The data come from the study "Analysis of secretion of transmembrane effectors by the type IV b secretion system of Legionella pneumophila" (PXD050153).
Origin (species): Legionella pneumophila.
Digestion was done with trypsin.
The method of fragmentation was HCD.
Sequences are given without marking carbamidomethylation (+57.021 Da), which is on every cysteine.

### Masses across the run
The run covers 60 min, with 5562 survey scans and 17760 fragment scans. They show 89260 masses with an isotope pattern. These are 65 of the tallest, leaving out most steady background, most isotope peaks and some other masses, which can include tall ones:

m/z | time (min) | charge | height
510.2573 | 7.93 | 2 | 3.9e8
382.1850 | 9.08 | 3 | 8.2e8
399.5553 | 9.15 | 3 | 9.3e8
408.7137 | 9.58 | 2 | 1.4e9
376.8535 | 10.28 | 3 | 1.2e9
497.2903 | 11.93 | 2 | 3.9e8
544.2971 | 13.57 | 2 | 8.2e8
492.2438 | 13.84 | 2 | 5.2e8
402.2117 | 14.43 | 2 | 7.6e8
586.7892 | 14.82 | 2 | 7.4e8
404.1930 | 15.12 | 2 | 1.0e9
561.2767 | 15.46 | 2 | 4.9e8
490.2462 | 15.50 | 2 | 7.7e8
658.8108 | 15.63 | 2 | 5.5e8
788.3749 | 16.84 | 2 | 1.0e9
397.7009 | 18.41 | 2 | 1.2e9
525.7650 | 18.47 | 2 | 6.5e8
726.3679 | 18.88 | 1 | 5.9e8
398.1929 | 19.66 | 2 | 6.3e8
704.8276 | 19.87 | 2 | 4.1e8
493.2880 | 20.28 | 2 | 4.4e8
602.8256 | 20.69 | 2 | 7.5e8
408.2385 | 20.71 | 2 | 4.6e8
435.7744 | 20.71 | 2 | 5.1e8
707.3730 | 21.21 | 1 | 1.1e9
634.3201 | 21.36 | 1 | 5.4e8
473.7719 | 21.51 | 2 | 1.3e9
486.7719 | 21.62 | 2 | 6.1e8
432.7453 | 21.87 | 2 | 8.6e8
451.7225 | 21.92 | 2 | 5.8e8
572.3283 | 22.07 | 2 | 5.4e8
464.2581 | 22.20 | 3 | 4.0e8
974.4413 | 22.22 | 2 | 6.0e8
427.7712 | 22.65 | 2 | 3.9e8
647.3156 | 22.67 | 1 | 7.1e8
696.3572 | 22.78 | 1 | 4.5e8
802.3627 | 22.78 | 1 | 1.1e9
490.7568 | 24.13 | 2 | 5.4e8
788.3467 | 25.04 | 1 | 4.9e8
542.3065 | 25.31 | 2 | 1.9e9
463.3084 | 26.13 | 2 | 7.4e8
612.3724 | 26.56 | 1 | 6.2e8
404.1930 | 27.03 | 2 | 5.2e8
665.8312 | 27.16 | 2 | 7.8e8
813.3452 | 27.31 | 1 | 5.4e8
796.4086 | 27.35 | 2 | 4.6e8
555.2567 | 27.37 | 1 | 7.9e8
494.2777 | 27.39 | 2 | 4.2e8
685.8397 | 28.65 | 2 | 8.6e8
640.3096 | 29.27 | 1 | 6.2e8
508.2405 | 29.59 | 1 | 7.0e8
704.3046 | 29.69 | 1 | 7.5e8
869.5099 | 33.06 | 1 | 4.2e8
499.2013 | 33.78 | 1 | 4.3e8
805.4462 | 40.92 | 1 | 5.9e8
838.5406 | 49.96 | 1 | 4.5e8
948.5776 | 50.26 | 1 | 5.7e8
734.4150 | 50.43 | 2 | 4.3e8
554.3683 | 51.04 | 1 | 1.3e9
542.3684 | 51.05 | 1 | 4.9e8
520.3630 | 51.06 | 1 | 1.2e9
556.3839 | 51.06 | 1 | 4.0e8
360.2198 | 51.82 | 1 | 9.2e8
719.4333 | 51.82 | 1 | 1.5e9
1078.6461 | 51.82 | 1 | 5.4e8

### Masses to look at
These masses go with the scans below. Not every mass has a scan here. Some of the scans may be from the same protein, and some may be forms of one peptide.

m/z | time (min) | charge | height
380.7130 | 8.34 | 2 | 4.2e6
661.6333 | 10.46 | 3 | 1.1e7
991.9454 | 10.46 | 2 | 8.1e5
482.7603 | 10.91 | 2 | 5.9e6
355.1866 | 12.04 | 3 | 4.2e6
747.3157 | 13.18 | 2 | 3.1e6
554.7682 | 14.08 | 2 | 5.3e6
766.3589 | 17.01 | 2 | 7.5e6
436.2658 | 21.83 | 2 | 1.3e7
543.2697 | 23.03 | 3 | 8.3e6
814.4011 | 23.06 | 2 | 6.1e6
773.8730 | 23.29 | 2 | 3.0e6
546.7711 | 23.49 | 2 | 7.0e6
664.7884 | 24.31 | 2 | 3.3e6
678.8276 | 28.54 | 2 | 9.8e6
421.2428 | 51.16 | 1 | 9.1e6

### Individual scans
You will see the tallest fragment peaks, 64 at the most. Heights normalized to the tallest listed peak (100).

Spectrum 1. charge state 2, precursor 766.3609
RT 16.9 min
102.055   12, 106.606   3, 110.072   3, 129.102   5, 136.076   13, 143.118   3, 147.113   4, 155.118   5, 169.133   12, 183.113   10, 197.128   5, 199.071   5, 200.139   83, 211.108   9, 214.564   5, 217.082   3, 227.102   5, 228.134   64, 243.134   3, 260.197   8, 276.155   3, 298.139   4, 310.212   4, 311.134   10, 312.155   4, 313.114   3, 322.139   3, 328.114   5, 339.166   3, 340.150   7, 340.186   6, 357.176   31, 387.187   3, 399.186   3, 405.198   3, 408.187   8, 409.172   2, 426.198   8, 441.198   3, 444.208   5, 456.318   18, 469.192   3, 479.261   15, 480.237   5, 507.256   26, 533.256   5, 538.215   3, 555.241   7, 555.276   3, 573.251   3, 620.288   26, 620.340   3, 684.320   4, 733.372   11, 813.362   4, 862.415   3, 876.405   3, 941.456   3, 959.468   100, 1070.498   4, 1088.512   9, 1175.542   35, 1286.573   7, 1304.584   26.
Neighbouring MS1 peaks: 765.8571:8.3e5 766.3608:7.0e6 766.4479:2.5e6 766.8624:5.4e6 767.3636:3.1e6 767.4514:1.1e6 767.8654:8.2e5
Potential peptides: {"NLESEPEISQEEK": "99%"}
Peak identities: y1 at 147.113, y2 at 276.155, y3 at 405.198, y4 at 533.256, y5 at 620.288, y6 at 733.372, y7 at 862.415, y8 at 959.468, y8++ at 480.237, y9 at 1088.512, y10 at 1175.542, y11 at 1304.584, b2 at 228.134, b3 at 357.176, b4 at 444.208, b5 at 573.251, y1-H2O at 129.102, y3-H2O at 387.187, y8-H2O at 941.456, y9-H2O at 1070.498, y11-H2O at 1286.573, b2-NH3 at 211.108, b3-H2O at 339.166, b3-NH3 at 340.150, b4-H2O at 426.198, b5-H2O at 555.241, a2 at 200.139, internal ES-H2O at 199.071, internal ES at 217.082, internal EP at 227.102, internal LE at 243.134, internal PEI at 340.186, internal PEISQ at 555.276, internal PEISQE at 684.320, imm E at 102.055

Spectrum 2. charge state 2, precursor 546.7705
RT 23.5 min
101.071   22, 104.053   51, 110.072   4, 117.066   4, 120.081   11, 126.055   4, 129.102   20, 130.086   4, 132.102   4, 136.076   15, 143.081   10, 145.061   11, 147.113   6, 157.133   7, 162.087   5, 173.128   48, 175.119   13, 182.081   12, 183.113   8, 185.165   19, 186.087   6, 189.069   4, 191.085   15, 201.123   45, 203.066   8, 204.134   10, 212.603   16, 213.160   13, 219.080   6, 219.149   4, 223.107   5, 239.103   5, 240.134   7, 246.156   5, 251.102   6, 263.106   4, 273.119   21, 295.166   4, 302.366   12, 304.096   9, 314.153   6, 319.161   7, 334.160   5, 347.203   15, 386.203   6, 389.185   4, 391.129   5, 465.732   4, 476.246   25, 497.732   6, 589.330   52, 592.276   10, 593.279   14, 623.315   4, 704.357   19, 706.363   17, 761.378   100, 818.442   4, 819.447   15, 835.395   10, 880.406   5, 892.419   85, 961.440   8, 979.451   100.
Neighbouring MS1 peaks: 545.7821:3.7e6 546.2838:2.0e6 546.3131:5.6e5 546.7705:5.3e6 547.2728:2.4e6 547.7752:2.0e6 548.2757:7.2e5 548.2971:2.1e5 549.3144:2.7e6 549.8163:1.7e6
Potential peptides: {"ISMGDIETAR": "99%"}
Peak identities: y1 at 175.119, y2 at 246.156, y3 at 347.203, y4 at 476.246, y5 at 589.330, y5++ at 295.166, y6 at 704.357, y7 at 761.378, y8 at 892.419, y9 at 979.451, b2 at 201.123, b4 at 389.185, y9-H2O at 961.440, b2-H2O at 183.113, b3-H2O at 314.153, a2 at 173.128, internal MG at 189.069, internal SM-CO at 191.085, internal SM at 219.080, internal MGD at 304.096, internal SMGD at 391.129, imm M at 104.053

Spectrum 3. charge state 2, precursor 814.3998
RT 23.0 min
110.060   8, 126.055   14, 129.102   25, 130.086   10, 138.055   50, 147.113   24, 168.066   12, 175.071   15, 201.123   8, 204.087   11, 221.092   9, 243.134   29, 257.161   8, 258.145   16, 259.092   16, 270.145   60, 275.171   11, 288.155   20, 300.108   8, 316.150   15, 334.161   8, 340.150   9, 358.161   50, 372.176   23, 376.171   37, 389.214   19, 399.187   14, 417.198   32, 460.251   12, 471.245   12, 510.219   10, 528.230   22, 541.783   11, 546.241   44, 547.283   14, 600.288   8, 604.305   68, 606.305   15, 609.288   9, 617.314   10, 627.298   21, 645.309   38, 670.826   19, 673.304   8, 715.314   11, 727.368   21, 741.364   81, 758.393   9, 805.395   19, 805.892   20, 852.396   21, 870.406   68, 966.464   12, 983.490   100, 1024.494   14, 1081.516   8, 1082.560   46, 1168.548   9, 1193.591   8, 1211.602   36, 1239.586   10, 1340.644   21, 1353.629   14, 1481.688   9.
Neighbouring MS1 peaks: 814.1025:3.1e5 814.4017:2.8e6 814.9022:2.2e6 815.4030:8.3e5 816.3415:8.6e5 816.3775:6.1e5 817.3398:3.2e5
Potential peptides: {"SSLEEVIEHGSANQK": "99%"}
Peak identities: y1 at 147.113, y2 at 275.171, y3 at 389.214, y4 at 460.251, y5 at 547.283, y6 at 604.305, y7 at 741.364, y8 at 870.406, y9 at 983.490, y10 at 1082.560, y10++ at 541.783, y11 at 1211.602, y11++ at 606.305, y12 at 1340.644, y12++ at 670.826, y13++ at 727.368, b2 at 175.071, b3 at 288.155, b4 at 417.198, b5 at 546.241, b6 at 645.309, b7 at 758.393, b9 at 1024.494, b10 at 1081.516, b11 at 1168.548, b12 at 1239.586, b13 at 1353.629, b14 at 1481.688, y1-H2O at 129.102, y1-NH3 at 130.086, y2-H2O at 257.161, y2-NH3 at 258.145, y8-H2O at 852.396, y9-NH3 at 966.464, y11-H2O at 1193.591, b3-H2O at 270.145, b4-H2O at 399.187, b5-H2O at 528.230, b6-H2O at 627.298, a6 at 617.314, precursor-H2O++ at 805.395, precursor-NH3++ at 805.892, internal SL at 201.123, internal LE at 243.134, internal EE at 259.092, internal EEV-H2O at 340.150, internal EEV at 358.161, internal LEE at 372.176, internal LEEV at 471.245

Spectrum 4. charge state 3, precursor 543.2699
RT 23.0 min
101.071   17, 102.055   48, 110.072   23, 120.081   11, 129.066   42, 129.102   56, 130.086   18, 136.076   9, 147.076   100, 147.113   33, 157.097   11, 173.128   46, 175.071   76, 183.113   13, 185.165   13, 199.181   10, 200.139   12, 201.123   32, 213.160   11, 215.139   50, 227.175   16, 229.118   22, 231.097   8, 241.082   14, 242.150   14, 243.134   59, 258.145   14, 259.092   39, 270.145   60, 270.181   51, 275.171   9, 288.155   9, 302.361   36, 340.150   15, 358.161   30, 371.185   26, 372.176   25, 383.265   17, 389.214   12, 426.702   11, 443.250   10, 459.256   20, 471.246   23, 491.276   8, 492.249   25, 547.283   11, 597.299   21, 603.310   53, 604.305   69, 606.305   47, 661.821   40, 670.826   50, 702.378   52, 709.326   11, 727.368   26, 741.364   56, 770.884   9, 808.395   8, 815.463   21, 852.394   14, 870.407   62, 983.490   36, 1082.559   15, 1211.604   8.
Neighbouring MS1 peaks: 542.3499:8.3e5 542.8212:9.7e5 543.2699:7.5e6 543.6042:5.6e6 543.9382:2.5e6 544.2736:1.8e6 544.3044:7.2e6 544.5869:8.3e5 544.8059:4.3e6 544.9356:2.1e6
Same neutral mass as scan 3, in a different charge state and at about the same time. The peaks in common include scan 3's y7, y8, y9, y10, y11, y11++, y12++ and y13++.
Potential peptides: {"SSLEEVIEHGSANQK": "99%"}
Peak identities: y1 at 147.113, y2 at 275.171, y3 at 389.214, y5 at 547.283, y6 at 604.305, y7 at 741.364, y7++ at 371.185, y8 at 870.407, y9 at 983.490, y9++ at 492.249, y10 at 1082.559, y11 at 1211.604, y11++ at 606.305, y12++ at 670.826, y13++ at 727.368, y14++ at 770.884, b2 at 175.071, b3 at 288.155, y1-H2O at 129.102, y1-NH3 at 130.086, y2-NH3 at 258.145, y8-H2O at 852.394, y8-H2O++ at 426.702, y11-H2O++ at 597.299, y12-H2O++ at 661.821, b3-H2O at 270.145, a2 at 147.076, internal SL-CO at 173.128, internal SL-H2O at 183.113, internal VI-CO at 185.165, internal SL at 201.123, internal VI at 213.160, internal LE-CO at 215.139, internal EV at 229.118, internal EE-CO at 231.097, internal EE-H2O at 241.082, internal LE at 243.134, internal EE at 259.092, internal EEV-H2O at 340.150, internal EEV at 358.161, internal LEE at 372.176, internal LEEV at 471.246, imm Q at 101.071, imm E at 102.055, imm H at 110.072
Likely co-fragmented peptide: GVLLVGSPGTGK/2 at m/z 542.82, with b2 at 157.097, b3 at 270.181, b4 at 383.265, y5 at 459.256, y7 at 603.310, y8 at 702.378, y9 at 815.463

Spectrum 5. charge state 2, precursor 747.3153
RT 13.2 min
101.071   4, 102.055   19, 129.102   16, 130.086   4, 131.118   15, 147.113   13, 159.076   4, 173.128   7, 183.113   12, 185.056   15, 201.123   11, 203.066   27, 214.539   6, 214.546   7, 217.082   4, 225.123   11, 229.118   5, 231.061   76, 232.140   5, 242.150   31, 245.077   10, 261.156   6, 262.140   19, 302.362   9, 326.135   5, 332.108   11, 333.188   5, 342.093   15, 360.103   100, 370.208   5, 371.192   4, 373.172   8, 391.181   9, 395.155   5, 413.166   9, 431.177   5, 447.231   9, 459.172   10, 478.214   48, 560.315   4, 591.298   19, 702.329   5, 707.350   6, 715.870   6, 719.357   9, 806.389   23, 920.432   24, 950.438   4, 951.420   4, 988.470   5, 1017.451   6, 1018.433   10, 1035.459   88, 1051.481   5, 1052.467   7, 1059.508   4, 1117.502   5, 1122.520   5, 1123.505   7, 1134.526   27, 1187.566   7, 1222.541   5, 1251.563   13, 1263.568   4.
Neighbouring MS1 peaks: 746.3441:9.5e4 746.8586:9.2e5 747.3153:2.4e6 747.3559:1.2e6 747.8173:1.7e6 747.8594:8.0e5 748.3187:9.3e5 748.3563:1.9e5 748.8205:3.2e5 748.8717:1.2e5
Potential peptides: {"DDEVDNSQLSEDK": "99%"}
Peak identities: y1 at 147.113, y2 at 262.140, y3 at 391.181, y4 at 478.214, y5 at 591.298, y6 at 719.357, y7 at 806.389, y8 at 920.432, y9 at 1035.459, y10 at 1134.526, y11 at 1263.568, b2 at 231.061, b3 at 360.103, b4 at 459.172, y1-H2O at 129.102, y1-NH3 at 130.086, y3-H2O at 373.172, y6-NH3 at 702.329, y9-H2O at 1017.451, y9-NH3 at 1018.433, y10-NH3 at 1117.502, b3-H2O at 342.093, a2 at 203.066, a3 at 332.108, a4 at 431.177, internal LS-CO at 173.128, internal LS-H2O at 183.113, internal LS at 201.123, internal SE at 217.082, internal EV at 229.118, internal QL at 242.150, internal DE at 245.077, imm Q at 101.071, imm E at 102.055

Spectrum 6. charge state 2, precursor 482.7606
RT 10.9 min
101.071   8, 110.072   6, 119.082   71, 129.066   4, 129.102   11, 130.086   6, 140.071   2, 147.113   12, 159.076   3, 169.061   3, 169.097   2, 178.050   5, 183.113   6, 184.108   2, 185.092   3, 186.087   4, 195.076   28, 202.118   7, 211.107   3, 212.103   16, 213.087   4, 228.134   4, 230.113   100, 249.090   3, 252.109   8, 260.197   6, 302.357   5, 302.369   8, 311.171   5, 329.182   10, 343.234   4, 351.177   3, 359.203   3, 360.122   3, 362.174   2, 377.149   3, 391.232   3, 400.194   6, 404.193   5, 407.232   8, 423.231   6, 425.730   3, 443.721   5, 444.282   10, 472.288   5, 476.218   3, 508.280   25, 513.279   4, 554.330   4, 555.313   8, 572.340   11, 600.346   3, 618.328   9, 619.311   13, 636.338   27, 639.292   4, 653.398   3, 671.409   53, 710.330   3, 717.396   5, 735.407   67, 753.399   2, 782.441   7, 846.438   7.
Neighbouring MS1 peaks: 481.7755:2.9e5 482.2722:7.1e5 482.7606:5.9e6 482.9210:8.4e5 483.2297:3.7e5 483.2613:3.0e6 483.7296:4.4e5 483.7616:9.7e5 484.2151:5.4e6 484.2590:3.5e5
Potential peptides: {"TQVQTM(ox)LK": "99%"}
Peak identities: y1 at 147.113, y2 at 260.197, y3 at 407.232, y4 at 508.280, y5 at 636.338, y6 at 735.407, b2 at 230.113, b3 at 329.182, y1-H2O at 129.102, y1-NH3 at 130.086, y3-CH4SO at 343.234, y4-CH4SO at 444.282, y5-CH4SO at 572.340, y5-H2O at 618.328, y5-NH3 at 619.311, y6-CH4SO at 671.409, y6-H2O at 717.396, y6-H2O++ at 359.203, y7-NH3 at 846.438, y7-H2O++ at 423.231, b2-H2O at 212.103, b2-NH3 at 213.087, b3-H2O at 311.171, a2 at 202.118, internal QV at 228.134, internal TM(ox) at 249.090, internal TM(ox)L at 362.174, internal QTM(ox) at 377.149, internal VQTM(ox) at 476.218, imm Q at 101.071

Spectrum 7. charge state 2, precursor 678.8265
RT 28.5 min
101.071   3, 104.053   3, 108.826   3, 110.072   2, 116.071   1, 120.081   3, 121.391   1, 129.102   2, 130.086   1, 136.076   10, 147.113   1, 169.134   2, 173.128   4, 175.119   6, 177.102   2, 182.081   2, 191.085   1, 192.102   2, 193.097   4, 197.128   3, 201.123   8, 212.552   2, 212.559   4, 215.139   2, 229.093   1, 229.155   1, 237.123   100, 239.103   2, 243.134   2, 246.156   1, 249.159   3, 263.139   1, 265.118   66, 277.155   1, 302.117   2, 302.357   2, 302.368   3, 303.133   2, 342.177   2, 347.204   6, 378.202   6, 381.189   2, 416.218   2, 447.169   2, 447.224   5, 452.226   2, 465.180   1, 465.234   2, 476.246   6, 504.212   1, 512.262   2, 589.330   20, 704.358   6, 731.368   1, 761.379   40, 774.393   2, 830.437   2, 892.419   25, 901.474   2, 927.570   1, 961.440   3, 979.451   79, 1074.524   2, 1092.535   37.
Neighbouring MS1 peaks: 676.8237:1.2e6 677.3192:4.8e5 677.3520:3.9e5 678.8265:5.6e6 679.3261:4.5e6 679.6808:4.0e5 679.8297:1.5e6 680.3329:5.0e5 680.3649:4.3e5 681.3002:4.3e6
Against scan 2, this peptide measures about 264.11 Da heavier. Shared peaks include that scan's y2, y3, y4, y5, y6, y7, y8 and y9. Moved by the same mass: that scan's b2 to 465.234 (b4 here).
Potential peptides: {"TYISMGDIETAR": "99%"}
Peak identities: y1 at 175.119, y2 at 246.156, y3 at 347.204, y4 at 476.246, y5 at 589.330, y6 at 704.358, y7 at 761.379, y7++ at 381.189, y8 at 892.419, y9 at 979.451, y10 at 1092.535, b2 at 265.118, b3 at 378.202, b4 at 465.234, y9-H2O at 961.440, y10-H2O at 1074.524, b4-H2O at 447.224, a2 at 237.123, internal IS-CO at 173.128, internal IS at 201.123, internal IE-CO at 215.139, internal IE at 243.134, internal YI-CO at 249.159, internal YI at 277.155, imm M at 104.053, imm Y at 136.076

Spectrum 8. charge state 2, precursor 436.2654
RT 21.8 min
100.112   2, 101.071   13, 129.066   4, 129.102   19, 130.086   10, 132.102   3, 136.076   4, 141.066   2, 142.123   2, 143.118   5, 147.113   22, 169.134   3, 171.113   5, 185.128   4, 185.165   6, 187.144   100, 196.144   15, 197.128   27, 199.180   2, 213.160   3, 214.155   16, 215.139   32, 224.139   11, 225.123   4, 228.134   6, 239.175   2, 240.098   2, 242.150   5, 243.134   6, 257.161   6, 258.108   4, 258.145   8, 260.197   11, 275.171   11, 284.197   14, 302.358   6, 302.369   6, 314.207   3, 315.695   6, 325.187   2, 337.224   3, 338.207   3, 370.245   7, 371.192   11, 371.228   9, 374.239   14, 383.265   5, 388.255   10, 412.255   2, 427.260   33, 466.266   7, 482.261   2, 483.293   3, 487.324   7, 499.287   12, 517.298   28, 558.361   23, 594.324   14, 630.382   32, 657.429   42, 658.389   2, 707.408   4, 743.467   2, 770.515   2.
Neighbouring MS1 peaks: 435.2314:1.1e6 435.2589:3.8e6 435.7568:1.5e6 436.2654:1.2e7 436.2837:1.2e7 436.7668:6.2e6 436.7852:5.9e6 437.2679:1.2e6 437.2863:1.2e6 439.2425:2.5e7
Potential peptides: {"QLLEQLK": "85%", "QLIEQLK": "10%"}
Peak identities, taking the likeliest candidate: y1 at 147.113, y2 at 260.197, y3 at 388.255, y4 at 517.298, y5 at 630.382, y5++ at 315.695, y6 at 743.467, b2 at 242.150, y1-H2O at 129.102, y1-NH3 at 130.086, y3-H2O at 370.245, y3-NH3 at 371.228, y4-H2O at 499.287, b2-H2O at 224.139, b2-NH3 at 225.123, b3-H2O at 337.224, b3-NH3 at 338.207, b4-H2O at 466.266, b5-H2O at 594.324, b6-H2O at 707.408, a1 at 101.071, a2 at 214.155, precursor-H2O++ at 427.260, internal LEQ at 371.192
Likely co-fragmented peptide: TLVAIVQK/2 at m/z 436.28, with b2 at 215.139, y2 at 275.171, b3 at 314.207, y3 at 374.239, y4 at 487.324, y5 at 558.361, y6 at 657.429, y7 at 770.515

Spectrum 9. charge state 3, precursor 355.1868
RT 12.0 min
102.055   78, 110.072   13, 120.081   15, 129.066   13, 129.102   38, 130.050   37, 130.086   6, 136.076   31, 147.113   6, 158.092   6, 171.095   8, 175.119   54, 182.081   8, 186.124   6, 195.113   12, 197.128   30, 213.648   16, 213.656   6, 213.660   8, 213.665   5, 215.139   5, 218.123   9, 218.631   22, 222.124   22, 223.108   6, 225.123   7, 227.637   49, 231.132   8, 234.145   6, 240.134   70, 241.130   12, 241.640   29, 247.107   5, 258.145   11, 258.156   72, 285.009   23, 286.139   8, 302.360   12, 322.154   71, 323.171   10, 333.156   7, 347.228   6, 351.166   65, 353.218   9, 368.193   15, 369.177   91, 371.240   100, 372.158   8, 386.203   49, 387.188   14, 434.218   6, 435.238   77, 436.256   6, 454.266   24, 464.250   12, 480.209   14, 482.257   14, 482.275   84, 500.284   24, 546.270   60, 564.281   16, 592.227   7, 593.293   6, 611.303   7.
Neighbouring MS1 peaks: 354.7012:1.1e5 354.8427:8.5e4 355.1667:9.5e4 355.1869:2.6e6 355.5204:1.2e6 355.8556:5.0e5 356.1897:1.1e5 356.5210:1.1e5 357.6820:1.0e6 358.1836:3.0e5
Potential peptides: {"EKEIELM(ox)R": "99%"}
Peak identities: y1 at 175.119, y2 at 322.154, y3 at 435.238, y3++ at 218.123, y4 at 564.281, b2 at 258.145, b3 at 387.188, y1-NH3 at 158.092, y2-CH4SO at 258.156, y3-CH4SO at 371.240, y3-CH4SO++ at 186.124, y4-CH4SO at 500.284, y4-H2O at 546.270, b2-H2O at 240.134, b3-H2O at 369.177, b4-H2O at 482.257, b5-H2O at 611.303, a1 at 102.055

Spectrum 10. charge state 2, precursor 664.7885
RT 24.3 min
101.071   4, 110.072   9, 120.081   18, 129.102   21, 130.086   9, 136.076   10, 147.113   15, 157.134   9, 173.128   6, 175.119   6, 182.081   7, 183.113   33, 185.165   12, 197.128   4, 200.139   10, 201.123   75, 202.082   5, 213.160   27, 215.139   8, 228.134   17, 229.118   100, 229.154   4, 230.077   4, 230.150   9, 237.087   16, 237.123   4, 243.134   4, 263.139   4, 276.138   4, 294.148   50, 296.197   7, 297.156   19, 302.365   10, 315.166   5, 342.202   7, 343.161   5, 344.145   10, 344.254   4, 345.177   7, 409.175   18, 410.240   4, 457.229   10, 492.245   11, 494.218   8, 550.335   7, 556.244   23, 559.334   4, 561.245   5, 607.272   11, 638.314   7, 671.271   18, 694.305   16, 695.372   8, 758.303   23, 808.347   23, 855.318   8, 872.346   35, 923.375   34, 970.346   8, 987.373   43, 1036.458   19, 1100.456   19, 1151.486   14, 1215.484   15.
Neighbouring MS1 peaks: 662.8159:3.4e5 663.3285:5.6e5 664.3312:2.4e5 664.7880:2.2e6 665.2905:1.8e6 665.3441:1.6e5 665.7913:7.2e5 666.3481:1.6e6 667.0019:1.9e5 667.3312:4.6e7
Potential peptides: {"LDIDNSDFDM(ox)K": "50%", "LDLDNSDFDM(ox)K": "50%"}
Peak identities, taking the likeliest candidate: y1 at 147.113, y2 at 294.148, y3 at 409.175, y4 at 556.244, y5 at 671.271, y6 at 758.303, y7 at 872.346, y8 at 987.373, y9 at 1100.456, y10 at 1215.484, b2 at 229.118, b3 at 342.202, b4 at 457.229, y1-H2O at 129.102, y1-NH3 at 130.086, y2-CH4SO at 230.150, y2-H2O at 276.138, y3-CH4SO at 345.177, y4-CH4SO at 492.245, y5-CH4SO at 607.272, y6-CH4SO at 694.305, y7-CH4SO at 808.347, y7-NH3 at 855.318, y8-CH4SO at 923.375, y8-NH3 at 970.346, y9-CH4SO at 1036.458, y10-CH4SO at 1151.486, a2 at 201.123, internal NS at 202.082, internal DN at 230.077, internal IDN at 343.161, internal DID at 344.145, imm F at 120.081

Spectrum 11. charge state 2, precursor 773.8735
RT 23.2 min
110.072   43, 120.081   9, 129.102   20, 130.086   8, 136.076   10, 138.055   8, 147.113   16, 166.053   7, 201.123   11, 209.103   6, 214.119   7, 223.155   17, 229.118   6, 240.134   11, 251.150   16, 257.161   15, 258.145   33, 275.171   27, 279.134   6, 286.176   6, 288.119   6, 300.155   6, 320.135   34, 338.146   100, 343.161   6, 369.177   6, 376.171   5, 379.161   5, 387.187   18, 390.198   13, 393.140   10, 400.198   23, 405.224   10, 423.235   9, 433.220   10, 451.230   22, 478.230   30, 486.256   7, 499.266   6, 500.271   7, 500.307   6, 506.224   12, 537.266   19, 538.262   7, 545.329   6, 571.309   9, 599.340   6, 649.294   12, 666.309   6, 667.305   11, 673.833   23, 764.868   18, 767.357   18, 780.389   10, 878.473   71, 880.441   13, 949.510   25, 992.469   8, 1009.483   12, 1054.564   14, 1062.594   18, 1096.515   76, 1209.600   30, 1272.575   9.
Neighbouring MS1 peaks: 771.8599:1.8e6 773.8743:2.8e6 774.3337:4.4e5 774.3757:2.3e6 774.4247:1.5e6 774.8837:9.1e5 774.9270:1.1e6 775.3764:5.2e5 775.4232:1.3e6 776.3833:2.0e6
Potential peptides: {"EAHISEITEFDQK": "99%"}
Peak identities: y1 at 147.113, y2 at 275.171, y3 at 390.198, y4 at 537.266, y5 at 666.309, y6 at 767.357, y7 at 880.441, y8 at 1009.483, y9 at 1096.515, y10 at 1209.600, y11++ at 673.833, b3 at 338.146, b4 at 451.230, b5 at 538.262, b6 at 667.305, b7 at 780.389, b11 at 1272.575, y1-H2O at 129.102, y1-NH3 at 130.086, y2-H2O at 257.161, y2-NH3 at 258.145, b3-H2O at 320.135, b4-H2O at 433.220, b6-H2O at 649.294, b9-H2O at 992.469, a4 at 423.235, precursor-H2O++ at 764.868, internal IS at 201.123, internal AH at 209.103, internal HI-CO at 223.155, internal HI at 251.150, imm H at 110.072, imm F at 120.081

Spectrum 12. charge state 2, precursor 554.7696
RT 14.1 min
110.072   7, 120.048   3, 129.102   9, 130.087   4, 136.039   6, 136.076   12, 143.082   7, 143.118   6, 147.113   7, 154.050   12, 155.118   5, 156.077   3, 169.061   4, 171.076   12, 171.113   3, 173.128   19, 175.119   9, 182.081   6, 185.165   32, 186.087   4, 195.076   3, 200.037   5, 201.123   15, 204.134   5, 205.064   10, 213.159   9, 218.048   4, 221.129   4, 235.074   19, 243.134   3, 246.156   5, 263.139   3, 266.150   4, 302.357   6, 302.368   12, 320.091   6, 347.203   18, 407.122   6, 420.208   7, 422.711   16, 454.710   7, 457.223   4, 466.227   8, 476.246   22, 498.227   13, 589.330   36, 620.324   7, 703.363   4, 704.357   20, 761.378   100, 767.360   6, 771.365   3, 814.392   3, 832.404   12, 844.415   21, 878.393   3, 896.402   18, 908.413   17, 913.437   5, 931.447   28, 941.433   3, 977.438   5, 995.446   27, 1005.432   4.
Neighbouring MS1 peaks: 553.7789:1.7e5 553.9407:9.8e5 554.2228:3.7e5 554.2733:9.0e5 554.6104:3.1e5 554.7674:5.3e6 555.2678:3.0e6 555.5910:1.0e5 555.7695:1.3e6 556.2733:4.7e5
Compared with scan 2, this peptide measures about 16.00 Da heavier. Shared peaks include scan 2's b2, y1, y2, y3, y4, y5, y6 and y7. Shifted by that mass: scan 2's y8 to 908.413, y9 to 995.446.
Potential peptides: {"ISM(ox)GDIETAR": "99%"}
Peak identities: y1 at 175.119, y2 at 246.156, y3 at 347.203, y4 at 476.246, y5 at 589.330, y6 at 704.357, y7 at 761.378, y8 at 908.413, y8++ at 454.710, y9 at 995.446, y9++ at 498.227, b2 at 201.123, y8-CH4SO at 844.415, y8-CH4SO++ at 422.711, y9-CH4SO at 931.447, y9-H2O at 977.438, y9-CH4SO++ at 466.227, a2 at 173.128, internal M(ox)G at 205.064, internal SM(ox) at 235.074, internal IE at 243.134, internal M(ox)GD at 320.091, internal SM(ox)GD at 407.122

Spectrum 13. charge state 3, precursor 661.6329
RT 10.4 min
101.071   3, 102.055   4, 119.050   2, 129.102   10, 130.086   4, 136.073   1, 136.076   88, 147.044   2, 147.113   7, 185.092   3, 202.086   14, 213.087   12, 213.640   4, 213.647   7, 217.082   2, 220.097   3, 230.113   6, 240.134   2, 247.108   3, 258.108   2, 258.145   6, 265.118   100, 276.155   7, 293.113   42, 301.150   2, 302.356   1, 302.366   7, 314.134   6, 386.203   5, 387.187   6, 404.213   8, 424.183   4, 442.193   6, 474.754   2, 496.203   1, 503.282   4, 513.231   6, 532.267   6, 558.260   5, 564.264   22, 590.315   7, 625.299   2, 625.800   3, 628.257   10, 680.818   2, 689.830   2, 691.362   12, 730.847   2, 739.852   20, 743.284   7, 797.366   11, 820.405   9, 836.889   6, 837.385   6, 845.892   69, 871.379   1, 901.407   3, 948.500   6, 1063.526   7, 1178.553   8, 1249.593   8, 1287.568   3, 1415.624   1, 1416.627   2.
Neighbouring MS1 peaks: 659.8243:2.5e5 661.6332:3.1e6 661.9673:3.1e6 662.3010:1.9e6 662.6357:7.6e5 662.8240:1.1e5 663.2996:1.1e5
Potential peptides: {"YEPDTQADDKETSVQEK": "99%"}
Peak identities: y1 at 147.113, y2 at 276.155, y3 at 404.213, y4 at 503.282, y5 at 590.315, y6 at 691.362, y7 at 820.405, y8 at 948.500, y8++ at 474.754, y9 at 1063.526, y9++ at 532.267, y10 at 1178.553, y11 at 1249.593, y11++ at 625.299, y13++ at 739.852, y14++ at 797.366, y15++ at 845.892, y15+++ at 564.264, b2 at 293.113, y1-H2O at 129.102, y1-NH3 at 130.086, y2-H2O at 258.145, y3-H2O at 386.203, y3-NH3 at 387.187, y12-NH3++ at 680.818, y13-H2O++ at 730.847, y15-H2O++ at 836.889, y15-NH3++ at 837.385, y16-H2O++ at 901.407, a2 at 265.118, internal PD-CO at 185.092, internal PD at 213.087, internal DT at 217.082, internal TQ at 230.113, internal QE at 258.108, internal TQA at 301.150, internal PDT at 314.134, internal PDTQ at 442.193, internal PDTQA at 513.231, internal PDTQAD at 628.257, imm Q at 101.071, imm E at 102.055, imm Y at 136.076, y11++ isotope at 625.800

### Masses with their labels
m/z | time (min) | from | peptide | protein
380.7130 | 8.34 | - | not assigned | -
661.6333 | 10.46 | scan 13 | YEPDTQADDKETSVQEK | Pilus assembly protein FimV (A0AAN5PFT1)
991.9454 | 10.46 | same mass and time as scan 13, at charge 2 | YEPDTQADDKETSVQEK | Pilus assembly protein FimV (A0AAN5PFT1)
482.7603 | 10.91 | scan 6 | TQVQTM(ox)LK | Pilus assembly protein FimV (A0AAN5PFT1)
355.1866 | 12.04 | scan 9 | EKEIELM(ox)R | Pilus assembly protein FimV (A0AAN5PFT1)
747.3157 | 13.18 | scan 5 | DDEVDNSQLSEDK | Pilus assembly protein FimV (A0AAN5PFT1)
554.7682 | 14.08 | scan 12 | ISM(ox)GDIETAR | Pilus assembly protein FimV (A0AAN5PFT1)
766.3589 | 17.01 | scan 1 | NLESEPEISQEEK | Pilus assembly protein FimV (A0AAN5PFT1)
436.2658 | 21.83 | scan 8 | QLLEQLK | Pilus assembly protein FimV (A0AAN5PFT1)
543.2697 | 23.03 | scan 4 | SSLEEVIEHGSANQK | Pilus assembly protein FimV (A0AAN5PFT1)
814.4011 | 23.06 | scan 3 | SSLEEVIEHGSANQK | Pilus assembly protein FimV (A0AAN5PFT1)
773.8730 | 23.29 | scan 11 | EAHISEITEFDQK | Pilus assembly protein FimV (A0AAN5PFT1)
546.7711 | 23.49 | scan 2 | ISMGDIETAR | Pilus assembly protein FimV (A0AAN5PFT1)
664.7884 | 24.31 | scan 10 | LDIDNSDFDM(ox)K (I or L uncertain) | Pilus assembly protein FimV (A0AAN5PFT1)
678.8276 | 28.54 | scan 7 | TYISMGDIETAR | Pilus assembly protein FimV (A0AAN5PFT1)
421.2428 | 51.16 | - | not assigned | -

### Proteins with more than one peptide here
- Scans 1, 2, 3, 4, 5, 6, 7, 8, 9, 10, 11, 12 and 13: 11 peptides of Pilus assembly protein FimV (JBJ86_02165, A0AAN5PFT1). These scans cover residues 390-405, 479-495, 593-605, 689-725, 776-802 and 807-813 of its 813 residues.